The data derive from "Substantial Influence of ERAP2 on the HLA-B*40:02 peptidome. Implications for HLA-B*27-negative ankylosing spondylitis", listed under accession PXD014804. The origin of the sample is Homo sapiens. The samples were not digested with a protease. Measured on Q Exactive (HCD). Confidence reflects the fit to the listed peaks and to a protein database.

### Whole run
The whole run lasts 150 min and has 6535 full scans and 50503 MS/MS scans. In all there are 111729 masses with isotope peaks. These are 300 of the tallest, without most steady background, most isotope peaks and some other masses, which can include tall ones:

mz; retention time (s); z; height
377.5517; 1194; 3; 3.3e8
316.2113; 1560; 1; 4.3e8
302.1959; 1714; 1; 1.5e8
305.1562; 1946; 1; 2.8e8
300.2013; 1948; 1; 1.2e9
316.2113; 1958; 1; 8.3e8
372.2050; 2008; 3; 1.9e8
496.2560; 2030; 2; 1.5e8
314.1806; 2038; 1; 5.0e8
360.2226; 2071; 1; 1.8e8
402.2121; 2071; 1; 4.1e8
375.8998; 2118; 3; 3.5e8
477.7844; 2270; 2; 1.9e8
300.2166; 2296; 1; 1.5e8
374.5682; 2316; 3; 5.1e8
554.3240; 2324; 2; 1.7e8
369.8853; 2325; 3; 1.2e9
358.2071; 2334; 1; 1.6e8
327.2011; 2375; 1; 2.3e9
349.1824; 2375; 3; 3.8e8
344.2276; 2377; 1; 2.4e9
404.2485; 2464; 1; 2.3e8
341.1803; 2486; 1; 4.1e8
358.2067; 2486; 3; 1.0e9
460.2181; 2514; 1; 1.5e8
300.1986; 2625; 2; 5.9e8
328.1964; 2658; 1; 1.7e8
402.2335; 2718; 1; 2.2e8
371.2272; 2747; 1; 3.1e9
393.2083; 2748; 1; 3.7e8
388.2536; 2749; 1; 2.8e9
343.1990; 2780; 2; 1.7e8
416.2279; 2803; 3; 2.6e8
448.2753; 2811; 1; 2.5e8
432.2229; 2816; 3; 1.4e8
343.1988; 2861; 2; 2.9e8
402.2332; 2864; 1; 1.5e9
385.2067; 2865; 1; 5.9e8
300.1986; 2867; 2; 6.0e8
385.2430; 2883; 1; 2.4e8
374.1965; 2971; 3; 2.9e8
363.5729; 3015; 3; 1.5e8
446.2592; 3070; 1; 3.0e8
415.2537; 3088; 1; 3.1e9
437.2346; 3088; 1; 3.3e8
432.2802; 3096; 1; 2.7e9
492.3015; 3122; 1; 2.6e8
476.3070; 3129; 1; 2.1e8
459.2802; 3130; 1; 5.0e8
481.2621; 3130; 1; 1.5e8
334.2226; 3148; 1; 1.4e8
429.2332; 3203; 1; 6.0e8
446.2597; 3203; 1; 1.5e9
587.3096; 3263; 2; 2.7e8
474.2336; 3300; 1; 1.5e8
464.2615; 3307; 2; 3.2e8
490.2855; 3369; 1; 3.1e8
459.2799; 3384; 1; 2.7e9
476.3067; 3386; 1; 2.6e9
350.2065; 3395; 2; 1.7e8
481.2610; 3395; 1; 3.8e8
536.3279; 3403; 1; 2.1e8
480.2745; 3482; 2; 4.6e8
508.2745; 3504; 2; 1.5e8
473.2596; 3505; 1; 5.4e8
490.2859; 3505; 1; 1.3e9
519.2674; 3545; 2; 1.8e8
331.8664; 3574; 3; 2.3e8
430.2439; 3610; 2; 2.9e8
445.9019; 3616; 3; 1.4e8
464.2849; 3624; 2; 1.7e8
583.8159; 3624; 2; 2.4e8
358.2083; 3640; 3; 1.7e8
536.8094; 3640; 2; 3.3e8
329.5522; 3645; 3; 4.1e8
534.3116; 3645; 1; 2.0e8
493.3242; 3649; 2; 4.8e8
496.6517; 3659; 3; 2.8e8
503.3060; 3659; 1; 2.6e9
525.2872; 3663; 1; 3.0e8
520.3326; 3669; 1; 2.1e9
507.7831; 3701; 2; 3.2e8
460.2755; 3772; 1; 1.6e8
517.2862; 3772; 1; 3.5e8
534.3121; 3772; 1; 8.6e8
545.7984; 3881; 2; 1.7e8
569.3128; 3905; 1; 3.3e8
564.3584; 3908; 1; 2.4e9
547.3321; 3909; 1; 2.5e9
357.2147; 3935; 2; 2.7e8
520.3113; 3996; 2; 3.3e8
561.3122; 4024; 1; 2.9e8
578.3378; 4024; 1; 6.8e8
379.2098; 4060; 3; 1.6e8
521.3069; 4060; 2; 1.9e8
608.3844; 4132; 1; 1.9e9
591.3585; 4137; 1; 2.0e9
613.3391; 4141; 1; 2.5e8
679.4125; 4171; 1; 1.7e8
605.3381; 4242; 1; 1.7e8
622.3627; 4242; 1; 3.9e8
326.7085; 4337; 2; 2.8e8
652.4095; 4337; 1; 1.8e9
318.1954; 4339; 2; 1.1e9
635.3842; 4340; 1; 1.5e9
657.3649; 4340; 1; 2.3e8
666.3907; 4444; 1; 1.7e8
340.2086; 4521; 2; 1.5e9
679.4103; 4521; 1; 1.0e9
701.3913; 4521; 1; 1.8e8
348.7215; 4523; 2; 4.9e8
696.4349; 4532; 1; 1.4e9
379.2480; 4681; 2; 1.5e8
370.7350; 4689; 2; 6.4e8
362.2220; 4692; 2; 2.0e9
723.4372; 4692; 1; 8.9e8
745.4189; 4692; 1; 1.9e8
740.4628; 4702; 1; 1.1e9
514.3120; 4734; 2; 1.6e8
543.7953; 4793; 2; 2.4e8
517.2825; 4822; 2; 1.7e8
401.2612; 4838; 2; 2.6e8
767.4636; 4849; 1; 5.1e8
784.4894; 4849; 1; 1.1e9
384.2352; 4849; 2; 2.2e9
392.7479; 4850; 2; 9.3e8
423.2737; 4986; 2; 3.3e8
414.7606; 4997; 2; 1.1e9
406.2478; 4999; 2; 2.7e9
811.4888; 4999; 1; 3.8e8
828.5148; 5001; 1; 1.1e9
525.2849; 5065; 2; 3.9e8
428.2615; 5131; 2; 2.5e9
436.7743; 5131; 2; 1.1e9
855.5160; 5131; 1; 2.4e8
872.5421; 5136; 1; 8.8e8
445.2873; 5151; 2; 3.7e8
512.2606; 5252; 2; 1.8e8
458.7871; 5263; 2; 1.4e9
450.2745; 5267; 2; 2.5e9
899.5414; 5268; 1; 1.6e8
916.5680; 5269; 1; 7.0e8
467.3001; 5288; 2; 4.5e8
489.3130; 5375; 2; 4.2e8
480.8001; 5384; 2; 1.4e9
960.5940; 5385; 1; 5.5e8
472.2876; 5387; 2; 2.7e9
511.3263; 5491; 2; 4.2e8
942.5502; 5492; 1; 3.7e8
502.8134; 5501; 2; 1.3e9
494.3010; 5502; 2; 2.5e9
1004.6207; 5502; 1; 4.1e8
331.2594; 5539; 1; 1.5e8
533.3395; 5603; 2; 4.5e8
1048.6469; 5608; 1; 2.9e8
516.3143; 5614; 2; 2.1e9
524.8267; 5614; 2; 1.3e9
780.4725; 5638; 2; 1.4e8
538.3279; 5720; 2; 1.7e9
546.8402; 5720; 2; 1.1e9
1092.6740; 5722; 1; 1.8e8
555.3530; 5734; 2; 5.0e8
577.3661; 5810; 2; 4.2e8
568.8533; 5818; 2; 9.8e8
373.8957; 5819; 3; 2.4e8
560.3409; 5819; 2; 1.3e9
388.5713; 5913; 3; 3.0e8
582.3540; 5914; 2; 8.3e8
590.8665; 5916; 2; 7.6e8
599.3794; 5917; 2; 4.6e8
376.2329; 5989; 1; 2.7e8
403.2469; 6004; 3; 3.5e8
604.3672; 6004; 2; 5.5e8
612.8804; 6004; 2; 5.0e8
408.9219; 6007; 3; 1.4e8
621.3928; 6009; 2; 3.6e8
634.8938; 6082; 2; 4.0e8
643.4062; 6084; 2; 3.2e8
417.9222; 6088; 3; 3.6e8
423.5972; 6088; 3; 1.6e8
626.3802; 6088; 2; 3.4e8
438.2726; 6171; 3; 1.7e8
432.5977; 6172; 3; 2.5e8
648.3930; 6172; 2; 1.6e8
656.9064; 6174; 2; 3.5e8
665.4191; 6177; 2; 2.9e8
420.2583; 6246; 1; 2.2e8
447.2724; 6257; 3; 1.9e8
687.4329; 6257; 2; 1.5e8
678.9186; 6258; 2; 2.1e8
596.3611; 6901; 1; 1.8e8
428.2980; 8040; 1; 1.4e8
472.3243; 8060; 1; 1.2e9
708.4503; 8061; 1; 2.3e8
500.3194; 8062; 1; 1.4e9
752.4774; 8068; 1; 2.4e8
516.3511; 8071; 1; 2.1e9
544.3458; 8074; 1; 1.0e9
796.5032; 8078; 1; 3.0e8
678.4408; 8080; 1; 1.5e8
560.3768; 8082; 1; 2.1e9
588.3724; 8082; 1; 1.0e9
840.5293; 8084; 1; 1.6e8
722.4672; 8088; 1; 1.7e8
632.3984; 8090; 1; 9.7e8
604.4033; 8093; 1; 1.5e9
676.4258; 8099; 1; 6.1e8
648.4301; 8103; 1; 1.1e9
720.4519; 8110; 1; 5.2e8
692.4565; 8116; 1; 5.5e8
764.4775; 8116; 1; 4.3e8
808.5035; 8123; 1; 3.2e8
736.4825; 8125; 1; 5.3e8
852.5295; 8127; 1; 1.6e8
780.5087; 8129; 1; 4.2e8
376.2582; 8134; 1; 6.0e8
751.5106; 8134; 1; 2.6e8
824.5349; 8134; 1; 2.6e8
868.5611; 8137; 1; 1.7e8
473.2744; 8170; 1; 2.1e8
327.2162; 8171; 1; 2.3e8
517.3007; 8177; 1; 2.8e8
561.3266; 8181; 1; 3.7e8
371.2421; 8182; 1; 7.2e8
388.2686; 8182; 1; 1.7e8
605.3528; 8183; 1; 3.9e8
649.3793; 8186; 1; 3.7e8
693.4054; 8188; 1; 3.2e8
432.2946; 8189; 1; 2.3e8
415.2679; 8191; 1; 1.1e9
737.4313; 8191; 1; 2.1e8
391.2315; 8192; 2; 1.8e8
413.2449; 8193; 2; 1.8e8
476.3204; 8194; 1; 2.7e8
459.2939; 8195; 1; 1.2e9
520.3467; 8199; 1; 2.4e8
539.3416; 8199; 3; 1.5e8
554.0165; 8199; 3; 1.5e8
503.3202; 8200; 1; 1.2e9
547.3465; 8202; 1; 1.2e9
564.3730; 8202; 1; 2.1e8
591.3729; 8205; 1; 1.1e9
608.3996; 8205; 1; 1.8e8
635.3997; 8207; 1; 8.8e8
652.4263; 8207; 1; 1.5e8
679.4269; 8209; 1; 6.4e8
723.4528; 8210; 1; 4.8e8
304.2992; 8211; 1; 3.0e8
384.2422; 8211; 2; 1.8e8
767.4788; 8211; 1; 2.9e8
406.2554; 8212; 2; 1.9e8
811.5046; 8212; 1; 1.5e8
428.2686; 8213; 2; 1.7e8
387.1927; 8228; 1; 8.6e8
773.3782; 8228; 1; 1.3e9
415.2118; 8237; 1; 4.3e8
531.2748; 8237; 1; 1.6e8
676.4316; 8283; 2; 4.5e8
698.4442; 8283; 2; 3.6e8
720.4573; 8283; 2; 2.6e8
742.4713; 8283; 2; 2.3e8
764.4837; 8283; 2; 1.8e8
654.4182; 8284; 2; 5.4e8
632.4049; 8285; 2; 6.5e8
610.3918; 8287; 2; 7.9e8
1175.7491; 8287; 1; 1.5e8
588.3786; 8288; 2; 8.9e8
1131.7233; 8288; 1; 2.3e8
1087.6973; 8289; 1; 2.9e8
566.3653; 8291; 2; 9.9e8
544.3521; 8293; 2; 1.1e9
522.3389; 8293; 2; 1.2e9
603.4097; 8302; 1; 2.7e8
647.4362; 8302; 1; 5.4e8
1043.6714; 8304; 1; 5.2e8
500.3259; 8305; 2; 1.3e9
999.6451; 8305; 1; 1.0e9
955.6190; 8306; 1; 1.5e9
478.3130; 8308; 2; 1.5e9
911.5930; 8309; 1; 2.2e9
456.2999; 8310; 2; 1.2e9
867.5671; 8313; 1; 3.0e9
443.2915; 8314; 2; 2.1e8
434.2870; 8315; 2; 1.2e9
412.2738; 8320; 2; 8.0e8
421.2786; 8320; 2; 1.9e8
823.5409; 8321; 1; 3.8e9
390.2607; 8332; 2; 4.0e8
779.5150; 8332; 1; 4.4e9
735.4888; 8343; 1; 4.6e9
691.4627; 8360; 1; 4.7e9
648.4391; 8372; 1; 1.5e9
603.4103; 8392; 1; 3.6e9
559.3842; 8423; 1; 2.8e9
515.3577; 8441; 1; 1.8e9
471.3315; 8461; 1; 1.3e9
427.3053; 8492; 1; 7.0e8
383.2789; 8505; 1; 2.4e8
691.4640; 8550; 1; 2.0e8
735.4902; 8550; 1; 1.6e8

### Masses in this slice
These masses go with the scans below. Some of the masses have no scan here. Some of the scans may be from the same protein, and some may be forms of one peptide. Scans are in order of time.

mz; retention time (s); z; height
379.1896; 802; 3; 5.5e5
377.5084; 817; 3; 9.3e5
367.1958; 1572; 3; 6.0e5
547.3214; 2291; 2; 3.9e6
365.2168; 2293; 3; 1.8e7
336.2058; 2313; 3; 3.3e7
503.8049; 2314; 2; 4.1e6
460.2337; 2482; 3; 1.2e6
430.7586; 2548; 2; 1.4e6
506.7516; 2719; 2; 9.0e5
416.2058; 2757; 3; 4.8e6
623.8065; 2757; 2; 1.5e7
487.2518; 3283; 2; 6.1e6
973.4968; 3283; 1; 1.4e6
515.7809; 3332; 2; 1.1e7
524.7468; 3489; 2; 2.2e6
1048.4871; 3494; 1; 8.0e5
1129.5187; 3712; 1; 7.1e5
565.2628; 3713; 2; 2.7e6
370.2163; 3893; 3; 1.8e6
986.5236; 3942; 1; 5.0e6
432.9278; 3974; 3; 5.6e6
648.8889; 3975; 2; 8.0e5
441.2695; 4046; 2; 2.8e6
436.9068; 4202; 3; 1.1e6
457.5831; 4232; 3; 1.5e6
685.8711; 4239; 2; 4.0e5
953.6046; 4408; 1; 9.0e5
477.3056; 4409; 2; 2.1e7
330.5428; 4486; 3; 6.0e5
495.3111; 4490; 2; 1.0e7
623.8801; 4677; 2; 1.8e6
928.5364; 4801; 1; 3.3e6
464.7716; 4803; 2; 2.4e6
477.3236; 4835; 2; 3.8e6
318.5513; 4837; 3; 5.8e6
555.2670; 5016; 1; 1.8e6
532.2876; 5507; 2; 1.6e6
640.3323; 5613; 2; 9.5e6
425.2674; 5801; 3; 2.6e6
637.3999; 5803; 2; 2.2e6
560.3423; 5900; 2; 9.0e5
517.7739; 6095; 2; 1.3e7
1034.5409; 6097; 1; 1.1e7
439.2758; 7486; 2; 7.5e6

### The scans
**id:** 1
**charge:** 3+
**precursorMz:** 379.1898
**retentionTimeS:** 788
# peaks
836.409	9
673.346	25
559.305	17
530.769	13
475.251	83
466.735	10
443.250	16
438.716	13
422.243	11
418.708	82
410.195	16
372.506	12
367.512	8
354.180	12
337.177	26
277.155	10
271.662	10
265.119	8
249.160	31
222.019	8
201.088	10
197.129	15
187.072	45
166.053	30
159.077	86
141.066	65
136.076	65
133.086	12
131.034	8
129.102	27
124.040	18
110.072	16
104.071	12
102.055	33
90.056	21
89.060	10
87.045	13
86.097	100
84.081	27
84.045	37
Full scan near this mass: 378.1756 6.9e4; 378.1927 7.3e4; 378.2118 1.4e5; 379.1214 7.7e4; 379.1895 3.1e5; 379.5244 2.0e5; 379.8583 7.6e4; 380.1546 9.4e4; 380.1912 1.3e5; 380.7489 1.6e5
Sequences that fit:
- GEIYNHKKM(ox) [99%]
Peaks accounted for:
imm E-H2O	84.045
imm K-NH3	84.081
imm L/I	86.097
imm E	102.055
imm H	110.072
imm Y	136.076
a2	159.077
y1	166.053
b2	187.072
int. IY-CO	249.160
int. IY	277.155
y5++	337.177
y6-NH3++	410.195
y6++	418.708
y3	422.243
y7-CH4SO++	443.250
y7-NH3++	466.735
y7++	475.251
y8-H2O++	530.769
y4	559.305
y5	673.346
y6	836.409

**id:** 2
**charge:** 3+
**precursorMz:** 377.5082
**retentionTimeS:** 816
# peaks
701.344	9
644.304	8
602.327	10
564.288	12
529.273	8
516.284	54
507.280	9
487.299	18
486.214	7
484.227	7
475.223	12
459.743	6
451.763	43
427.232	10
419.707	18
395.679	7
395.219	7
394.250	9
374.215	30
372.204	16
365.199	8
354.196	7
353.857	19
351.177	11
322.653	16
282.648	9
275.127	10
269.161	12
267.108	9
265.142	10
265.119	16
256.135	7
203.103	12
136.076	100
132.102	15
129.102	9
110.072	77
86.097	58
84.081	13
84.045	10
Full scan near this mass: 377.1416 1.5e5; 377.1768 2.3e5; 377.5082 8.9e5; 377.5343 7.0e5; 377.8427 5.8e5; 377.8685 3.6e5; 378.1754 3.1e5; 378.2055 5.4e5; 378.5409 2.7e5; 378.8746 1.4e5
Sequences that fit:
- YEHHHSAHL [99%]
Peaks accounted for:
imm E-H2O	84.045
imm L/I	86.097
imm H	110.072
y1	132.102
imm Y	136.076
a2	265.119
int. EH	267.108
y2	269.161
int. HH	275.127
y5++	282.648
y6++	351.177
y7++	419.707
y4	427.232
y8-H2O++	475.223
y8++	484.227
y5	564.288
y6	701.344
Probable co-eluting peptide: REKDDIQRA [z=3] - y3 374.215, y4 487.299, b4 529.273, y5 602.327, b5 644.304

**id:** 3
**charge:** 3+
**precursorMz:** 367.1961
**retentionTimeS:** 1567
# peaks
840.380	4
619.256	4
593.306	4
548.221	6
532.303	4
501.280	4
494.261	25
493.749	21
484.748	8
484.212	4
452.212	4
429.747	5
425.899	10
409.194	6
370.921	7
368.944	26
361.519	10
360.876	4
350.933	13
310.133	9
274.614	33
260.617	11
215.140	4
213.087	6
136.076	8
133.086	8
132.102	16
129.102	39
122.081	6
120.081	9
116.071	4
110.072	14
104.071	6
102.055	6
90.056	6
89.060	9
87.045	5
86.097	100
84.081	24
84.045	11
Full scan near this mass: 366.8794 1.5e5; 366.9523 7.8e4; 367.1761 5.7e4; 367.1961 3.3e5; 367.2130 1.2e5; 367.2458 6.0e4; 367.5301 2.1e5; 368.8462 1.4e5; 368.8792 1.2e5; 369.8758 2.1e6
Sequences that fit:
- (pyro)-QEKDREAKL [55%]
Peaks accounted for:
a1	84.045
imm K-NH3	84.081
imm L/I	86.097
imm E	102.055
y1	132.102
a2	213.087
p-NH3+++	361.519
b4	484.212
b8++	484.748
b7	840.380

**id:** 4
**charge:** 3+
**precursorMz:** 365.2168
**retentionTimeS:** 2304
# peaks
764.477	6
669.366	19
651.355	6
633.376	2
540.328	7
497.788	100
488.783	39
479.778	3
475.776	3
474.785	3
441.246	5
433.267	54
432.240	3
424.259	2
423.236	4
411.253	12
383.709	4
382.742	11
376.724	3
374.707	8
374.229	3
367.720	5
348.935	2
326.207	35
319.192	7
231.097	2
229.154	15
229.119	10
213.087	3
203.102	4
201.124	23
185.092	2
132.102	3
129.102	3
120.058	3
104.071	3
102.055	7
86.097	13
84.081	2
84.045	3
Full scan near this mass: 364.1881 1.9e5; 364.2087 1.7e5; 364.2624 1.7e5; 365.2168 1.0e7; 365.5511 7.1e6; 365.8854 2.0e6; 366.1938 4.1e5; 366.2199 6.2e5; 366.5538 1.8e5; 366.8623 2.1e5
Sequences that fit:
- VETPRGKPPL [99%]
Peaks accounted for:
imm E-H2O	84.045
imm K-NH3	84.081
imm L/I	86.097
imm E	102.055
y1	132.102
a2	201.124
int. ET-CO	203.102
int. ET-H2O	213.087
b2	229.119
y2	229.154
int. ET	231.097
y3	326.207
y7-NH3++	374.229
y7++	382.742
y8-H2O++	424.259
y8++	433.267
y9-H2O++	488.783
y9++	497.788
y7	764.477

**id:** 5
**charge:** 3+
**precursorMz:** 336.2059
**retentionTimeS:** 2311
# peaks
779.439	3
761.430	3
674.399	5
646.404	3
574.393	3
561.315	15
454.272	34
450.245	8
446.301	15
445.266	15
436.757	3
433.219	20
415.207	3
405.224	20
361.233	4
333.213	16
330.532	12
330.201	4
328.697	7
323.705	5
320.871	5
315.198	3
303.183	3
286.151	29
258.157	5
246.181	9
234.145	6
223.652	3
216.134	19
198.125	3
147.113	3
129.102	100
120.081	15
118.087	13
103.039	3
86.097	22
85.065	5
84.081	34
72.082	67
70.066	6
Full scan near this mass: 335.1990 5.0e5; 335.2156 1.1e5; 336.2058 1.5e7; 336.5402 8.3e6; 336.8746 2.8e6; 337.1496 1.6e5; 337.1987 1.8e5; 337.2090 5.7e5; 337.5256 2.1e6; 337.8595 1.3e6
Sequences that fit:
- REFKLSKV [99%]
Peaks accounted for:
imm V	72.082
imm K-NH3	84.081
imm L/I	86.097
y1	118.087
imm F	120.081
int. SK-H2O	198.125
int. SK	216.134
y4++	223.652
y2	246.181
a2	258.157
b2	286.151
b5-H2O++	328.697
p-H2O+++	330.201
p-NH3+++	330.532
y3	333.213
y6++	361.233
a3	405.224
b3-H2O	415.207
b3	433.219
b7-NH3++	436.757
b7++	445.266
y4	446.301
b4	561.315
y5	574.393
a5	646.404
b5	674.399
b6	761.430

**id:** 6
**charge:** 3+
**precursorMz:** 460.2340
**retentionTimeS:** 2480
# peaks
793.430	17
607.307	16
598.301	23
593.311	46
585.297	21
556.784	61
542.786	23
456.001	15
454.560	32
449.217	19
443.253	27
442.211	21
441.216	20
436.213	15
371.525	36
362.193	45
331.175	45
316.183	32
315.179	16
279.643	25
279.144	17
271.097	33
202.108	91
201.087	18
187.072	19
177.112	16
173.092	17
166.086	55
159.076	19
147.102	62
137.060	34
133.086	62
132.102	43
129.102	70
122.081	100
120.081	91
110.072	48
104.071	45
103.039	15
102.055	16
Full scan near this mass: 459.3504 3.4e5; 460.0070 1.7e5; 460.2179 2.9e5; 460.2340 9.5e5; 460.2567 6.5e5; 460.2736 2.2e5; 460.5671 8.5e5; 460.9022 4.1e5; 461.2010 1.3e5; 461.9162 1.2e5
Sequences that fit:
- REYHERLQTF [99%]
Peaks accounted for:
imm E	102.055
imm H	110.072
imm F	120.081
y1	166.086
b6++	436.213
b3	449.217
p-NH3+++	454.560
b8++	556.784
b9-H2O++	598.301
b9++	607.307
y6	793.430

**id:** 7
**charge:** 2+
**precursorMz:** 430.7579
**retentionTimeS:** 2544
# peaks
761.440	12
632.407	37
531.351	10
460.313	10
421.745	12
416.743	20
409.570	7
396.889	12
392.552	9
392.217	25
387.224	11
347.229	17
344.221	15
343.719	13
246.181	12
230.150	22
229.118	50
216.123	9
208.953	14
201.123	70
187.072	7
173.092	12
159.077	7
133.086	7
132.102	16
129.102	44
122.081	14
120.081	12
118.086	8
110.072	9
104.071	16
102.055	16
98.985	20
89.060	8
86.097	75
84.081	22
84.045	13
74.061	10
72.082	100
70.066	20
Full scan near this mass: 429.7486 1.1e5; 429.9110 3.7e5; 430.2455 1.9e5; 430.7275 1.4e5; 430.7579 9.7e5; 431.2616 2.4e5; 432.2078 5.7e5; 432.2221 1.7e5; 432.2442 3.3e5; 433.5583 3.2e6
Sequences that fit:
- VETAITKV [99%]
Peaks accounted for:
imm V	72.082
imm T	74.061
imm E-H2O	84.045
imm K-NH3	84.081
imm L/I	86.097
imm E	102.055
y1	118.086
int. TA	173.092
a2	201.123
b2	229.118
int. TK	230.150
y2	246.181
y3	347.229
int. TAIT	387.224
y4	460.313
y5	531.351
y7	761.440

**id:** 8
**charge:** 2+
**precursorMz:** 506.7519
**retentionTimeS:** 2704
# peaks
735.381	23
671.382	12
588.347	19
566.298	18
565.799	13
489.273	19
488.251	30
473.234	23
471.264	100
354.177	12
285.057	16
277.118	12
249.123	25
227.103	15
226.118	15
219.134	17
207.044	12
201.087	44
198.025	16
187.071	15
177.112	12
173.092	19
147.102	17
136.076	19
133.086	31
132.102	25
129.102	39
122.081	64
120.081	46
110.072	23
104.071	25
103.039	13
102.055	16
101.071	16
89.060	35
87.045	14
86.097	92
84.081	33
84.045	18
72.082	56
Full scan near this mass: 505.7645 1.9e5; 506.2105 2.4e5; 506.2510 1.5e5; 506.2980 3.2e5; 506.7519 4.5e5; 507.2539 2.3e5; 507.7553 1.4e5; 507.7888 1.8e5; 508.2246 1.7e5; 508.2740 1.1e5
Sequences that fit:
- AELPEPQQT [85%]
Peaks accounted for:
imm E-H2O	84.045
imm L/I	86.097
imm Q	101.071
y1-H2O	102.055
a2	173.092
b2	201.087
y4	473.234

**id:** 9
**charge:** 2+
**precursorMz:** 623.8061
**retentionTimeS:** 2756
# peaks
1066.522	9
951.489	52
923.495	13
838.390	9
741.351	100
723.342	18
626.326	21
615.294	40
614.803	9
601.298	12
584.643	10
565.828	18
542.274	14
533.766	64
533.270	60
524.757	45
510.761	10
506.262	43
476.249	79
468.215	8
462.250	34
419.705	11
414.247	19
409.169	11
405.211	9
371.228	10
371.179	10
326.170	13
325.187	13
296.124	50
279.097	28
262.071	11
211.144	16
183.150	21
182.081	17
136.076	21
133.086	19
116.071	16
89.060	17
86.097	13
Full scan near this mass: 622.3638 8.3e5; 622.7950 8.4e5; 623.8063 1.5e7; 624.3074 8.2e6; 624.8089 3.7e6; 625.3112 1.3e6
Sequences that fit:
- REKPDDPLNY [99%]
Peaks accounted for:
imm L/I	86.097
imm Y	136.076
y1	182.081
int. PL-CO	183.150
int. PL	211.144
y2-NH3	279.097
y2	296.124
int. PLN	325.187
int. DPL	326.170
b6++	371.179
b3	414.247
b7++	419.705
b8++	476.249
y4	506.262
b9-NH3++	524.757
b9++	533.270
b9++ isotope	533.766
p-H2O++	614.803
p-NH3++	615.294
b5	626.326
b6-H2O	723.342
b6	741.351
a8	923.495
b8	951.489

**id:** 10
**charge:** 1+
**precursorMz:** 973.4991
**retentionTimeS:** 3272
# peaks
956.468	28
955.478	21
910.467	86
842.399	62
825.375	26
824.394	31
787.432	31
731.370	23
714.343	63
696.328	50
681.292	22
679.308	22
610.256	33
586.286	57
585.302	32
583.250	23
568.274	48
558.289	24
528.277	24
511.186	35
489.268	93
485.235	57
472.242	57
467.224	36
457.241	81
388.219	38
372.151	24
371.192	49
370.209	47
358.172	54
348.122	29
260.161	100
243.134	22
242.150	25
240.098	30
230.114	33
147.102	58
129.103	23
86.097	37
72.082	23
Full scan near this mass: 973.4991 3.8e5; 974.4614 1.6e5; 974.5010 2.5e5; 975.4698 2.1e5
Sequences that fit:
- GEAGGITQQI [99%]
Peaks accounted for:
imm L/I	86.097
a3	230.114
y2-H2O	242.150
y2	260.161
int. TQQ	358.172
y3-H2O	370.209
b5	372.151
y3	388.219
a6	457.241
b6-H2O	467.224
b6	485.235
y4	489.268
a7	558.289
b7-H2O	568.274
b7	586.286
b8-H2O	696.328
b8	714.343
y8	787.432
b9-H2O	824.394
b9-NH3	825.375
b9	842.399
p-H2O	955.478
p-NH3	956.468

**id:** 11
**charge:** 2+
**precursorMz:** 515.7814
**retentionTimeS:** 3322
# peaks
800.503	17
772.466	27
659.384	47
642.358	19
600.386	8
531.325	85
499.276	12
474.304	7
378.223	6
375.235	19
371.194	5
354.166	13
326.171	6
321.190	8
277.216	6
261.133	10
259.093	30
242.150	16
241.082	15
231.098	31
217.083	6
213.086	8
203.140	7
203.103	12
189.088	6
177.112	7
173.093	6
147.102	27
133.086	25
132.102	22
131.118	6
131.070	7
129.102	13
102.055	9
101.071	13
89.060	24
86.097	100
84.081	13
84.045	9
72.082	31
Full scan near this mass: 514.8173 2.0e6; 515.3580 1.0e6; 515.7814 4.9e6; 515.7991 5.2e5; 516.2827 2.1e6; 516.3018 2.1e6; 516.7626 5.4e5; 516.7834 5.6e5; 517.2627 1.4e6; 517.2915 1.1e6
Sequences that fit:
- EELQGVRSL [99%]
Peaks accounted for:
imm V	72.082
imm E-H2O	84.045
imm L/I	86.097
imm Q	101.071
a1	102.055
y1	132.102
a2	231.098
b2-H2O	241.082
int. LQ	242.150
b2	259.093
y6-H2O++	321.190
b3-H2O	354.166
int. ELQ	371.194
y3	375.235
y7-NH3++	378.223
y4	474.304
y5	531.325
y6-NH3	642.358
y6	659.384
y7	772.466

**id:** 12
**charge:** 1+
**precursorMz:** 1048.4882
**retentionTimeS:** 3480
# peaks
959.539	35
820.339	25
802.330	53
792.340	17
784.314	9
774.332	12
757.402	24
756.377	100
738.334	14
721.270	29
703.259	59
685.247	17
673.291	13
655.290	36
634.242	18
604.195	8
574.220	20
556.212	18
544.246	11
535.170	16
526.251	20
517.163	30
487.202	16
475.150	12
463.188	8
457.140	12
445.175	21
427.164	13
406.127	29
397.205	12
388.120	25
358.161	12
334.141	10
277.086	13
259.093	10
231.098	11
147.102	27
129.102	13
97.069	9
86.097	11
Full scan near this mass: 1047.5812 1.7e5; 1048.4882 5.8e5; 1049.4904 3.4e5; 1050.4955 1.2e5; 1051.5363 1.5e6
Sequences that fit:
- VEEEM(ox)SVPL [99%]
Peaks accounted for:
imm L/I	86.097
int. M(ox)SV	334.141
b3	358.161
int. EEM(ox)-H2O	388.120
int. EEM(ox)	406.127
int. EM(ox)SV	463.188
b4	487.202
int. EEEM(ox)	535.170
b5	634.242
b6-H2O	703.259
b6	721.270
y7-CH4SO	756.377
a7	792.340
b7-H2O	802.330
b7	820.339

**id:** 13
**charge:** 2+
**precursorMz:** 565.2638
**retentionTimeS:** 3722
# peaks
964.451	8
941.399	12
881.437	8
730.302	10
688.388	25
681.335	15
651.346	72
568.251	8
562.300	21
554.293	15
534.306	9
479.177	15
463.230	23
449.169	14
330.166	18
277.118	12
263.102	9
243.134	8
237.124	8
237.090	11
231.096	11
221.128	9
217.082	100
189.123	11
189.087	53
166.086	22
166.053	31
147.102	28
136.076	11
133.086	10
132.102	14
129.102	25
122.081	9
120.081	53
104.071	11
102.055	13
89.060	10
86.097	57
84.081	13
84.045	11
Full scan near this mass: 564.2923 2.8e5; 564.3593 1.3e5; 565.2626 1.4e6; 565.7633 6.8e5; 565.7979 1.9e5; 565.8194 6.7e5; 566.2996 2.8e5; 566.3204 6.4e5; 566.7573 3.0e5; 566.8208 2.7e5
Sequences that fit:
- SEFDPPGPNVA [99%]
Peaks accounted for:
imm E-H2O	84.045
imm E	102.055
imm F	120.081
a2	189.087
y2	189.123
b2	217.082
int. FD	263.102
int. EF	277.118
int. PPGPN	463.230
b4	479.177
y6	554.293
int. PPGPNV	562.300
y7	651.346
b7	730.302
b9	941.399

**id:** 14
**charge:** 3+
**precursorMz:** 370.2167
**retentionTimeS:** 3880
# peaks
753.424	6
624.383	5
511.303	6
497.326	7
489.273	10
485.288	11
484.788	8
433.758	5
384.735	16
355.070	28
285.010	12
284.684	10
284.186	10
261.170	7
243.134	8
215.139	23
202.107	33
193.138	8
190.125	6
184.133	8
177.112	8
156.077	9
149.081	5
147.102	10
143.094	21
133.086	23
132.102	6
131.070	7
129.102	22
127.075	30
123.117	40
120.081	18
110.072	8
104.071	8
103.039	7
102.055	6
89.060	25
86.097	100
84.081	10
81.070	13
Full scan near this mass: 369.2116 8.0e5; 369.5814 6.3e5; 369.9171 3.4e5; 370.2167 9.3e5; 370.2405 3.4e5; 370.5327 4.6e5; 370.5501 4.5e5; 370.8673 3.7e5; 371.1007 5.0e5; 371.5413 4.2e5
Sequences that fit:
- IEIEIKINH [99%]
Peaks accounted for:
imm K-NH3	84.081
imm L/I	86.097
imm E	102.055
imm H	110.072
y1	156.077
a2	215.139
b2	243.134
y7++	433.758
y8-H2O++	489.273
y4	511.303
y5	624.383
y6	753.424

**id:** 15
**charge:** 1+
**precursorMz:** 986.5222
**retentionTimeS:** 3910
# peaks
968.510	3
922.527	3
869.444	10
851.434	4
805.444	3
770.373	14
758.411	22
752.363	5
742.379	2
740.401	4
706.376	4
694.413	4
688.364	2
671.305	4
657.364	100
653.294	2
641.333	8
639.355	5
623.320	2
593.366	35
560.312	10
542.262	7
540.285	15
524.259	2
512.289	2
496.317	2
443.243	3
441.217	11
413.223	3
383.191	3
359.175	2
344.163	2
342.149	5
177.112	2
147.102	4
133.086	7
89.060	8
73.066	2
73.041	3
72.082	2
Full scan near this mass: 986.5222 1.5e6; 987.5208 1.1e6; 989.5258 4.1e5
Sequences that fit:
- VETPPM(ox)VVV [99%]
Peaks accounted for:
imm V	72.082
int. PPM(ox)	342.149
int. PM(ox)V	344.163
int. PPM(ox)V	441.217
int. PPM(ox)VV	540.285
y5	560.312
y6-CH4SO	593.366
b6-H2O	653.294
y6	657.364
b6	671.305
y7-CH4SO	694.413
b7-CH4SO	706.376
y7-H2O	740.401
a7	742.379
b7-H2O	752.363
y7	758.411
b7	770.373
b8-CH4SO	805.444
b8-H2O	851.434
b8	869.444
p-CH4SO	922.527
p-H2O	968.510

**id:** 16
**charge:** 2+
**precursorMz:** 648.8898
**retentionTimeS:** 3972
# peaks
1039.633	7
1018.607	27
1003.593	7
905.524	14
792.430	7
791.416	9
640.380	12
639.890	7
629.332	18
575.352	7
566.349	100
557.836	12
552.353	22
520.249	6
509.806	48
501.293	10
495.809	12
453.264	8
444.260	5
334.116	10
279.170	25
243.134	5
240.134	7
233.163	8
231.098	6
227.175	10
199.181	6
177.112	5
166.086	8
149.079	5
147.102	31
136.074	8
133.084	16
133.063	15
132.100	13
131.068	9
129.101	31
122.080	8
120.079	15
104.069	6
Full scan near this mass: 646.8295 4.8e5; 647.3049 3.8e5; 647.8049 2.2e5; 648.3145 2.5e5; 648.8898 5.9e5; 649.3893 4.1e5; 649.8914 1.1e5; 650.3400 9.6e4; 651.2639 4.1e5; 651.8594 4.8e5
Sequences that fit:
- KEYRSKLILF [99%]
Peaks accounted for:
imm F	120.079
imm Y	136.074
y1	166.086
int. LI-CO	199.181
int. LI	227.175
b2-H2O	240.134
y2	279.170
b7-H2O++	444.260
b7++	453.264
b8-NH3++	501.293
b8++	509.806
b9-NH3++	557.836
b9++	566.349
p-NH3++	640.380
b6	792.430
b7	905.524
b8	1018.607
y8	1039.633

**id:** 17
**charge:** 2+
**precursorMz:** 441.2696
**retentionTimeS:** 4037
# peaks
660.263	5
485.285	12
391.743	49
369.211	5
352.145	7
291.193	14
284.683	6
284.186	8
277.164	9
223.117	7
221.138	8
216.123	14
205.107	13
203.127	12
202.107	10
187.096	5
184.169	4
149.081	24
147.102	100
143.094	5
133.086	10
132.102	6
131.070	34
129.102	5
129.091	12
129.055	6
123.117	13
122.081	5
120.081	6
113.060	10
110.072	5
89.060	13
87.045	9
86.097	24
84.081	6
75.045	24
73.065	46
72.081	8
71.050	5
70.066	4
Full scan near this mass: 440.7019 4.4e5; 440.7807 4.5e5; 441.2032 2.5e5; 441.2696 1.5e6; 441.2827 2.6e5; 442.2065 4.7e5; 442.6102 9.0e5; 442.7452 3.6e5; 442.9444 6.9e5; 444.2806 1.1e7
Sequences that fit: no reliable match

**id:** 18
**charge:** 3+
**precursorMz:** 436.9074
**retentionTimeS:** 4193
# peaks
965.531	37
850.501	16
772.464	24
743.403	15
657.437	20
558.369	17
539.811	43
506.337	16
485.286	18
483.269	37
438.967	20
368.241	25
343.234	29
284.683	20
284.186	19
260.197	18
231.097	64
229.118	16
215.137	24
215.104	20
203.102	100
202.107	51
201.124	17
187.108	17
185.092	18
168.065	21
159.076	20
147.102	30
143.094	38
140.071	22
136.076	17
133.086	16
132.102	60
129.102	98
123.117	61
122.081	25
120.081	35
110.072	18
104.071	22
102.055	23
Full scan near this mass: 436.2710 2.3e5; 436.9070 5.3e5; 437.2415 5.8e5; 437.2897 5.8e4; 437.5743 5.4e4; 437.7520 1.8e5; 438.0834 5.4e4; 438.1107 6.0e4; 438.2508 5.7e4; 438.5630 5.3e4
Sequences that fit:
- TEIDDTKVFKI [99%]
Peaks accounted for:
imm E	102.055
imm F	120.081
y1	132.102
a2	203.102
b2	231.097
y2	260.197
y6++	368.241
y8++	483.269
y4	506.337
y9++	539.811
y7	850.501
y8	965.531

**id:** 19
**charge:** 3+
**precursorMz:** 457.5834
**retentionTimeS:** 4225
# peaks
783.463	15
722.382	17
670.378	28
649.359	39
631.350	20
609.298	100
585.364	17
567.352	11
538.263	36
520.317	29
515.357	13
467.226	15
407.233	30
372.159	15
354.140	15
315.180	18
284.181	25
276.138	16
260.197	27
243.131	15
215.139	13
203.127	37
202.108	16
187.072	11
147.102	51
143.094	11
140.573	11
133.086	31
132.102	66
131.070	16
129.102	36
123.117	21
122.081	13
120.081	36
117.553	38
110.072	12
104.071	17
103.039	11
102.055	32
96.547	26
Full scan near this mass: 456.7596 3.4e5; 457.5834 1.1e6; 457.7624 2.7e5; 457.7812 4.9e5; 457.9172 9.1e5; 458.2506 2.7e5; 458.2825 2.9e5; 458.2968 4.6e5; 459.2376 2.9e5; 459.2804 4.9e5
Sequences that fit:
- SEHLAAIEIM(ox)KL [99%]
Peaks accounted for:
imm E	102.055
imm H	110.072
y1	132.102
y2	260.197
int. M(ox)K	276.138
b3	354.140
y3	407.233
b4	467.226
y4	520.317
b5	538.263
y5-CH4SO	585.364
b6	609.298
y5-H2O	631.350
y5	649.359
b7	722.382

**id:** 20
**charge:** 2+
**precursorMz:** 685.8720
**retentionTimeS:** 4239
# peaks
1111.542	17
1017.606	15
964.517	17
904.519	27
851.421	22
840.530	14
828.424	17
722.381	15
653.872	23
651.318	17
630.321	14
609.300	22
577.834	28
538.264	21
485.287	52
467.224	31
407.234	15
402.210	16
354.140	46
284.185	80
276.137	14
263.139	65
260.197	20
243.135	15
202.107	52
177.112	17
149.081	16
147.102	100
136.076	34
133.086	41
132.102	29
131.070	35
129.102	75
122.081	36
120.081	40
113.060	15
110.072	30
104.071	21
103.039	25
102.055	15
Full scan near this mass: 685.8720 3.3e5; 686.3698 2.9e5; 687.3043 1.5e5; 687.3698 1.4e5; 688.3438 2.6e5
Same neutral mass as scan 19, in a different charge state and at about the same time. The peaks in common include that scan's b3, b4, b5, b6, b7, y1, y2 and y3.
Sequences that fit:
- SEHLAAIEIM(ox)KL [99%]
Peaks accounted for:
imm E	102.055
imm H	110.072
y1	132.102
y2	260.197
b3	354.140
y3	407.234
b4	467.224
b5	538.264
y10++	577.834
b6	609.300
p-CH4SO++	653.872
b7	722.381
b8	851.421
y8	904.519
b9	964.517
y9	1017.606
b10	1111.542

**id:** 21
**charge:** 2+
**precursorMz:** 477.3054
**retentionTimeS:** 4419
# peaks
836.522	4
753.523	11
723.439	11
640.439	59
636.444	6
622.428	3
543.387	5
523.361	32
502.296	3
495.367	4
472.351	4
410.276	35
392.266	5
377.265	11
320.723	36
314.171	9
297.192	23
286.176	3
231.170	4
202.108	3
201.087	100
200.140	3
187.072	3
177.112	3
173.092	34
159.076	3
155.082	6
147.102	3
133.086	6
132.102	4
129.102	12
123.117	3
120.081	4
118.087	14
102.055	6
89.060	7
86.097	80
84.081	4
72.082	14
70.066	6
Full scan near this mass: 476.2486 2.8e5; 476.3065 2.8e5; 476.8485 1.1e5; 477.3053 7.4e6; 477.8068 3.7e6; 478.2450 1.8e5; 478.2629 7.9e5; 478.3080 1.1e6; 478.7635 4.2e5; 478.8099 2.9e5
Sequences that fit:
- AELPAKILV [99%]
Peaks accounted for:
imm P	70.066
imm V	72.082
imm K-NH3	84.081
imm L/I	86.097
imm E	102.055
y1	118.087
a2	173.092
int. AK	200.140
b2	201.087
y2	231.170
a3	286.176
int. PAK	297.192
b3	314.171
y6++	320.723
y7++	377.265
int. LPAK	410.276
y4	472.351
int. PAKIL	523.361
y5	543.387
y6	640.439
b7	723.439
y7	753.523
b8	836.522

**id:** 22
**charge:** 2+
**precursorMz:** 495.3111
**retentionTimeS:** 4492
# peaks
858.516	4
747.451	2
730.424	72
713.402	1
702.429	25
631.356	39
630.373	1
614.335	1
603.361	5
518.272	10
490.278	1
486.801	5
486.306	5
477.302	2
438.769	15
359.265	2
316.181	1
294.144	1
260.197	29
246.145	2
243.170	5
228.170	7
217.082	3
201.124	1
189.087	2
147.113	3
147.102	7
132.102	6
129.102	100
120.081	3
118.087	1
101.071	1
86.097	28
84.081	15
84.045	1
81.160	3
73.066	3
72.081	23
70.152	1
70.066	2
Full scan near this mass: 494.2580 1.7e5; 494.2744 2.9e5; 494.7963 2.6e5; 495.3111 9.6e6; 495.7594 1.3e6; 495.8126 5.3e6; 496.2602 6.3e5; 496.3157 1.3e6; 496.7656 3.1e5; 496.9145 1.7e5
Sequences that fit:
- RDFVLVKL [85%]
Peaks accounted for:
imm V	72.081
imm K-NH3	84.081
imm L/I	86.097
imm F	120.081
y1	132.102
int. VK	228.170
y2-NH3	243.170
y2	260.197
b5++	316.181
y3	359.265
p-H2O++	486.306
p-NH3++	486.801
a4	490.278
b4	518.272
a5	603.361
b5-NH3	614.335
b5	631.356
a6	702.429
b6-NH3	713.402
b6	730.424
b7	858.516

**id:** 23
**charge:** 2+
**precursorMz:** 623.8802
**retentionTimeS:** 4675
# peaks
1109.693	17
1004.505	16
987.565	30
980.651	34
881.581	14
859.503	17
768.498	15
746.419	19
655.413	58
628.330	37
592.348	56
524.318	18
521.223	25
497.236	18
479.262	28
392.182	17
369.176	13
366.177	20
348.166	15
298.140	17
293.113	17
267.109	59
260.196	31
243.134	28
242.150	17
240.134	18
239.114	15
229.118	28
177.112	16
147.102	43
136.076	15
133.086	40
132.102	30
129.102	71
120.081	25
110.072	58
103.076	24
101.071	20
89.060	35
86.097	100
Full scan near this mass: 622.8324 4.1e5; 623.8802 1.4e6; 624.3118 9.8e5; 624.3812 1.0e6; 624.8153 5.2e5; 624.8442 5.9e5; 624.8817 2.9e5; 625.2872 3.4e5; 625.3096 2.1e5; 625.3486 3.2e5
Sequences that fit:
- HEVLLPGLQKL [99%]
Peaks accounted for:
imm L/I	86.097
imm Q	101.071
imm H	110.072
y1	132.102
int. EV	229.118
a2	239.114
int. LQ	242.150
y2	260.196
b2	267.109
b3-H2O	348.166
b3	366.177
b4	479.262
int. PGLQK	524.318
b5	592.348
y6	655.413
b7	746.419
y7	768.498
b8	859.503
y8	881.581
y9	980.651
b9	987.565
y10	1109.693

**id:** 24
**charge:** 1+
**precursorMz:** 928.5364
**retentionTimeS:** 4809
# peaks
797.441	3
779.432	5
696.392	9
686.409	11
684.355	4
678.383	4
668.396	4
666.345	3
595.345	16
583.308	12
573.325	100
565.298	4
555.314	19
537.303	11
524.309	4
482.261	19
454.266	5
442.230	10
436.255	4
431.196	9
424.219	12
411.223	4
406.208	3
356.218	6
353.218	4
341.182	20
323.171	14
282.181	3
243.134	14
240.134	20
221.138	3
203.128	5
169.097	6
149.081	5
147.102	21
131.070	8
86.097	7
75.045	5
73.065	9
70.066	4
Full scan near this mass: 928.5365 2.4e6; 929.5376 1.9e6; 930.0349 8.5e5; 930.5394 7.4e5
Sequences that fit:
- LEIPAATTI [99%]
Peaks accounted for:
imm P	70.066
imm L/I	86.097
int. PA	169.097
int. PAA	240.134
b2	243.134
int. IPA	282.181
int. PAAT	341.182
int. IPAA	353.218
b3	356.218
int. EIPA	411.223
int. PAATT	442.230
b5	524.309
y6-H2O	555.314
y6	573.325
b6	595.345
y7-H2O	668.396
b7-H2O	678.383
y7	686.409
b7	696.392
b8-H2O	779.432
b8	797.441

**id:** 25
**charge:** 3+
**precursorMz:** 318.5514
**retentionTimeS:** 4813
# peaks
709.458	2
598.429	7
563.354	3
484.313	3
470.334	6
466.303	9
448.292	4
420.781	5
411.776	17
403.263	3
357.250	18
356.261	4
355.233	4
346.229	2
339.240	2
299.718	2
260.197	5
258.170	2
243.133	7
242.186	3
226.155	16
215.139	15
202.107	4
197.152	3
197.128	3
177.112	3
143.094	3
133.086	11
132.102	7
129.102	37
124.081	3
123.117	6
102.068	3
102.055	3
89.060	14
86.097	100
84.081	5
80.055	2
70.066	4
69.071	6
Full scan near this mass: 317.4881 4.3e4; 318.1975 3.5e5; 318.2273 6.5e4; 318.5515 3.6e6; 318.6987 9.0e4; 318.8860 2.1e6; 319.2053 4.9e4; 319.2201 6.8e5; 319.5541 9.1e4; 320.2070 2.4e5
Sequences that fit:
- IEIKLPKL [99%]
Peaks accounted for:
imm P	70.066
imm K-NH3	84.081
imm L/I	86.097
imm E	102.055
y1	132.102
a2	215.139
int. PK	226.155
y2-H2O	242.186
b2	243.133
y2	260.197
y5++	299.718
y3-H2O	339.240
y6++	356.261
y3	357.250
b7-NH3++	403.263
b7++	411.776
y7++	420.781
b4-H2O	466.303
y4	470.334
b4	484.313
y5	598.429

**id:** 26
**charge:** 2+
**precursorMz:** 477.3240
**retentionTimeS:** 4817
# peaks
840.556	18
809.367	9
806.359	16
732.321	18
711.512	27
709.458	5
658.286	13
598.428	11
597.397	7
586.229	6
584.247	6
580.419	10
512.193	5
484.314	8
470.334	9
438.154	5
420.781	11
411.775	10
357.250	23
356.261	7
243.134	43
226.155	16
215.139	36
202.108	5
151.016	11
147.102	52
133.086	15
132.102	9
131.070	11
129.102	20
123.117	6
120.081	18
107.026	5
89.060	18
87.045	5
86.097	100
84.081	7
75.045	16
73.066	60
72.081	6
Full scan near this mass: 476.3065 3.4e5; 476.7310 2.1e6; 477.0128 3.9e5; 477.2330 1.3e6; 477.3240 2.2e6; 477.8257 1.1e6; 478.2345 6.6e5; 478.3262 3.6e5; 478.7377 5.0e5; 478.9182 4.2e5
Same neutral mass as scan 25, in a different charge state and at about the same time. Shared peaks include scan 25's b4, b7++, y1, y3, y4, y5, y6++ and y7++.
Sequences that fit:
- IEIKLPKL [99%]
Peaks accounted for:
imm K-NH3	84.081
imm L/I	86.097
y1	132.102
a2	215.139
int. PK	226.155
b2	243.134
y6++	356.261
y3	357.250
b7++	411.775
y7++	420.781
y4	470.334
b4	484.314
b5	597.397
y5	598.428
y6	711.512
y7	840.556

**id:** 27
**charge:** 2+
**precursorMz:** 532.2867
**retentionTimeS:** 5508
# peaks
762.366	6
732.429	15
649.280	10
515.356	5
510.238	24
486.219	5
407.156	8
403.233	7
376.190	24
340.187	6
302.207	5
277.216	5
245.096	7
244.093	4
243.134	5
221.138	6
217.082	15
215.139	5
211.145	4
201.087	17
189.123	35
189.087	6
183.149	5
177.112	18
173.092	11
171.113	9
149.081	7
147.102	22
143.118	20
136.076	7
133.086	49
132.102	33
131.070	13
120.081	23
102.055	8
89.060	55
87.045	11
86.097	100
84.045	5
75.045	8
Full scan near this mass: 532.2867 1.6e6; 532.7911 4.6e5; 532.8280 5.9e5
Sequences that fit:
- IENEYIIGL [98%]
Peaks accounted for:
imm E-H2O	84.045
imm L/I	86.097
imm E	102.055
y1	132.102
imm Y	136.076
y2-H2O	171.113
y2	189.123
a2	215.139
b2	243.134
y3	302.207
int. NEY	407.156
b4	486.219
b5	649.280
b6	762.366

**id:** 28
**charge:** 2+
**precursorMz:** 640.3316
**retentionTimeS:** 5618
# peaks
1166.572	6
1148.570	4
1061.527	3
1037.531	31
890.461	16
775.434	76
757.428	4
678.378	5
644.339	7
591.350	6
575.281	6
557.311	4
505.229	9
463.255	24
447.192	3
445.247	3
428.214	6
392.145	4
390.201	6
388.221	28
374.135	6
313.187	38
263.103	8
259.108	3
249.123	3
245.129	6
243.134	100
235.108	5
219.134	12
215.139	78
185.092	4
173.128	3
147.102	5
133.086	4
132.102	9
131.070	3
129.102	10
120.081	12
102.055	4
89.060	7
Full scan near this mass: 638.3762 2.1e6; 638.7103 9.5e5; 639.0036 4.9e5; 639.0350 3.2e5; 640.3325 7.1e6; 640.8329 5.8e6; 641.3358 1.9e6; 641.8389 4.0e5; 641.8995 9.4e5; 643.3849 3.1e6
Sequences that fit:
- IEFDPSKPFSL [99%]
Peaks accounted for:
imm E	102.055
imm F	120.081
y1	132.102
int. PS	185.092
a2	215.139
y2	219.134
int. FS	235.108
b2	243.134
int. PF	245.129
int. FD	263.103
int. PSK	313.187
int. EFD-H2O	374.135
y7++	388.221
b3	390.201
int. EFD	392.145
int. DPSK	428.214
y4-H2O	445.247
y4	463.255
b4	505.229
int. PSKPF	557.311
y10-NH3++	575.281
y5	591.350
int. PSKPFS	644.339
y6	678.378
y7-H2O	757.428
y7	775.434
y8	890.461
y9	1037.531
b9	1061.527
b10	1148.570
y10	1166.572

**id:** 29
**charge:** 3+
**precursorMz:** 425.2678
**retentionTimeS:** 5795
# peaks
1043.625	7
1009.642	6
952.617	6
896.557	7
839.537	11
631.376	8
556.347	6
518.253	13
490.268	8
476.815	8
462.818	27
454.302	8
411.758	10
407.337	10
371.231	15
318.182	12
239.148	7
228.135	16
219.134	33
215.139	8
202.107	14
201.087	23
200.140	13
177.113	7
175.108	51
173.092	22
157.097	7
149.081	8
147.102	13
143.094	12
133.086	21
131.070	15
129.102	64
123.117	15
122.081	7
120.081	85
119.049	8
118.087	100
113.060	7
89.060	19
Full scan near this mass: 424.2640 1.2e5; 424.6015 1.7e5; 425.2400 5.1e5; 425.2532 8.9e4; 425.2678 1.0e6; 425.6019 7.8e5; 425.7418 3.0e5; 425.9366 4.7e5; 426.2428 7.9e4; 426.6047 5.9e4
Sequences that fit:
- KEIKILNIFGV [99%]
Peaks accounted for:
y1	118.087
imm F	120.081
y2-H2O	157.097
y2	175.108
b3-H2O++	177.113
int. IFG	318.182
b3	371.231
b7-NH3++	411.758
int. ILNI	454.302
b8++	476.815
b7	839.537
b8	952.617

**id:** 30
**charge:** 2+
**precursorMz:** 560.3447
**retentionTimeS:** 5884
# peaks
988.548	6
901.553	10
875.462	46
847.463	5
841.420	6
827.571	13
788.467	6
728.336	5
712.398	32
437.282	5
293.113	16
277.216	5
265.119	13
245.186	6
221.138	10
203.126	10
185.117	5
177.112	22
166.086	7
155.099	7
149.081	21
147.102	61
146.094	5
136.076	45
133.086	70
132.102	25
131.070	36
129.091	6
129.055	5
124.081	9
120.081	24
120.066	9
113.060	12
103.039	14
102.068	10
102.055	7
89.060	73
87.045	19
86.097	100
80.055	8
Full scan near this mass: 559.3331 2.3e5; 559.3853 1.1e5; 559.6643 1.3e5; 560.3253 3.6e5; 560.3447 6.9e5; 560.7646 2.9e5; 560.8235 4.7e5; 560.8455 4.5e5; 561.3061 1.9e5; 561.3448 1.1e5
Sequences that fit:
- YEILRLLVT [95%]
Peaks accounted for:
imm L/I	86.097
y1-H2O	102.055
y1	120.066
imm Y	136.076
a2	265.119
b2	293.113
b6	788.467
y7	827.571
b7	901.553

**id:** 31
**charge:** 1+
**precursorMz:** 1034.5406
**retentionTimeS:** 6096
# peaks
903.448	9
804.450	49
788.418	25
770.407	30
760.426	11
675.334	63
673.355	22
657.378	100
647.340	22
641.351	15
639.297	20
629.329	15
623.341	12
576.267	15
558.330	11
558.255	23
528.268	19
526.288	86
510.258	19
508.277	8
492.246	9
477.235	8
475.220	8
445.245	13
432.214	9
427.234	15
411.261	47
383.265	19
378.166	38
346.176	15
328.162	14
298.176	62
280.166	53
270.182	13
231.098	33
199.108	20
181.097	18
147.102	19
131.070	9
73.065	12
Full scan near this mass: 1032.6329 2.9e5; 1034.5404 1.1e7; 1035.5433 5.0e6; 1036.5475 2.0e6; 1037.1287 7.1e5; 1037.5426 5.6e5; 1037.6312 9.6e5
Sequences that fit:
- TEFPTVLDI [99%]
Peaks accounted for:
b2	231.098
int. PTV-H2O	280.166
int. PTV	298.176
int. FPT	346.176
b3	378.166
int. PTVL	411.261
int. FPTV	445.245
b4	475.220
int. PTVLD	526.288
b5-H2O	558.255
b5	576.267
a6	647.340
y6	657.378
b6	675.334
a7	760.426
b7-H2O	770.407
b7	788.418
y7	804.450
b8	903.448

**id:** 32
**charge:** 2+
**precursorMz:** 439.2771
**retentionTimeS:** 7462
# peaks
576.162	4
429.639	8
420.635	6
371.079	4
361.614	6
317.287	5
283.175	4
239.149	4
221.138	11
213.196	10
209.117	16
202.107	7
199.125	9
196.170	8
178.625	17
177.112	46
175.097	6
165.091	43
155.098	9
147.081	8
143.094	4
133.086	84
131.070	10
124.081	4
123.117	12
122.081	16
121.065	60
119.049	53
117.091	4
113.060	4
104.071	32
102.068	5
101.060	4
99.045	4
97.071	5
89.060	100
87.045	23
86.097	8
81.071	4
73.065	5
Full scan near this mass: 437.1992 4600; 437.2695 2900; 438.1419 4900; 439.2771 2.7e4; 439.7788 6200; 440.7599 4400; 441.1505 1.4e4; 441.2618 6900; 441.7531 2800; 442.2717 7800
Sequences that fit: no confident match

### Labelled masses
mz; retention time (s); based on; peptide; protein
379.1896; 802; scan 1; GEIYNHKKM(ox); ASNS
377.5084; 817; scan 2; YEHHHSAHL; LSS
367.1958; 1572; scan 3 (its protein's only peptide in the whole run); (pyro)-QEKDREAKL (uncertain); POLR3D, if the peptide is right (rests on one peptide)
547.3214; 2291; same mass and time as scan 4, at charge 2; VETPRGKPPL; HMOX1
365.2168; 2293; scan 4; VETPRGKPPL; HMOX1
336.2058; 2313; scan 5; REFKLSKV; TFRC
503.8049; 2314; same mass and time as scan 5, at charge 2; REFKLSKV; TFRC
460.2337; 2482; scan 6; REYHERLQTF; HAT1
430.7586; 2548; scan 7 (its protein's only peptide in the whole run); VETAITKV; WDR43 (rests on one peptide)
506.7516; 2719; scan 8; AELPEPQQT; GSDME
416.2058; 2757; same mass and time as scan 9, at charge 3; REKPDDPLNY; NDUFA11
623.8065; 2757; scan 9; REKPDDPLNY; NDUFA11
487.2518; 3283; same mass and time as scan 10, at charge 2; GEAGGITQQI; EIF5B
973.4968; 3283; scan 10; GEAGGITQQI; EIF5B
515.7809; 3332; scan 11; EELQGVRSL; PDCD11
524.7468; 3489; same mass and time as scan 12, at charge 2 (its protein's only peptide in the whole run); VEEEM(ox)SVPL; NDUFV1 (rests on one peptide)
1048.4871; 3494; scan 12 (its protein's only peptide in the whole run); VEEEM(ox)SVPL; NDUFV1 (rests on one peptide)
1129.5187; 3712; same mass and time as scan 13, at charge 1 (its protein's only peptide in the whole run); SEFDPPGPNVA; EIF3G (rests on one peptide)
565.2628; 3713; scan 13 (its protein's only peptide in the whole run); SEFDPPGPNVA; EIF3G (rests on one peptide)
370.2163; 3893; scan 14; IEIEIKINH; RBBP4
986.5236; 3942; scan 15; VETPPM(ox)VVV; RPL3
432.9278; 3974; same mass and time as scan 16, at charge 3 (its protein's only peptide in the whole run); KEYRSKLILF; RPL13 (rests on one peptide)
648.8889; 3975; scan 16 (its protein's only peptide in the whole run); KEYRSKLILF; RPL13 (rests on one peptide)
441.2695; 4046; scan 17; unlabelled; -
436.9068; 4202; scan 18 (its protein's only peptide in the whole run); TEIDDTKVFKI; DAAM1 (rests on one peptide)
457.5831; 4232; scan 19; SEHLAAIEIM(ox)KL; EIF2S3 (or a close relative)
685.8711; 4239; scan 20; SEHLAAIEIM(ox)KL; EIF2S3 (or a close relative)
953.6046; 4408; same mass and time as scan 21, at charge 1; AELPAKILV; ZWINT
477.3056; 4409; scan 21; AELPAKILV; ZWINT
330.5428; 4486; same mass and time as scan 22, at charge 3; RDFVLVKL; HAT1
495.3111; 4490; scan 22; RDFVLVKL; HAT1
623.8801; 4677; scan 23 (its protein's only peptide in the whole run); HEVLLPGLQKL; FH (rests on one peptide)
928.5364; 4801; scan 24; LEIPAATTI; GSDME
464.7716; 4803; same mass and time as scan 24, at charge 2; LEIPAATTI; GSDME
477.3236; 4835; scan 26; IEIKLPKL; DNMT1
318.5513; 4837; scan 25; IEIKLPKL; DNMT1
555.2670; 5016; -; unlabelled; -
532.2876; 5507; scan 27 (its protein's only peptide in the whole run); IENEYIIGL; FBXL5 (rests on one peptide)
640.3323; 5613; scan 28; IEFDPSKPFSL; ERCC4
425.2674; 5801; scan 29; KEIKILNIFGV; TFRC
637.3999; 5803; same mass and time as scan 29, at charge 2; KEIKILNIFGV; TFRC
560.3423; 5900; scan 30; YEILRLLVT; HAT1
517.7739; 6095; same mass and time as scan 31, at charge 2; TEFPTVLDI; HAT1
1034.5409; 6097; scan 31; TEFPTVLDI; HAT1
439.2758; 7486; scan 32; unlabelled; -

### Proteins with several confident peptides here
- Scans 5 and 29: 2 peptides of Transferrin receptor protein 1 (TFRC, P02786). These scans cover residues 174-181 and 382-392 of its 760 residues.
- Scans 6, 22, 30 and 31: 4 peptides of Histone acetyltransferase type B catalytic subunit (HAT1, O14929). These scans cover residues 172-181, 265-273, 286-293 and 332-340 of its 419 residues.
- Scans 8 and 24: 2 peptides of Gasdermin-E (GSDME, O60443). These scans cover residues 209-217 and 300-308 of its 496 residues.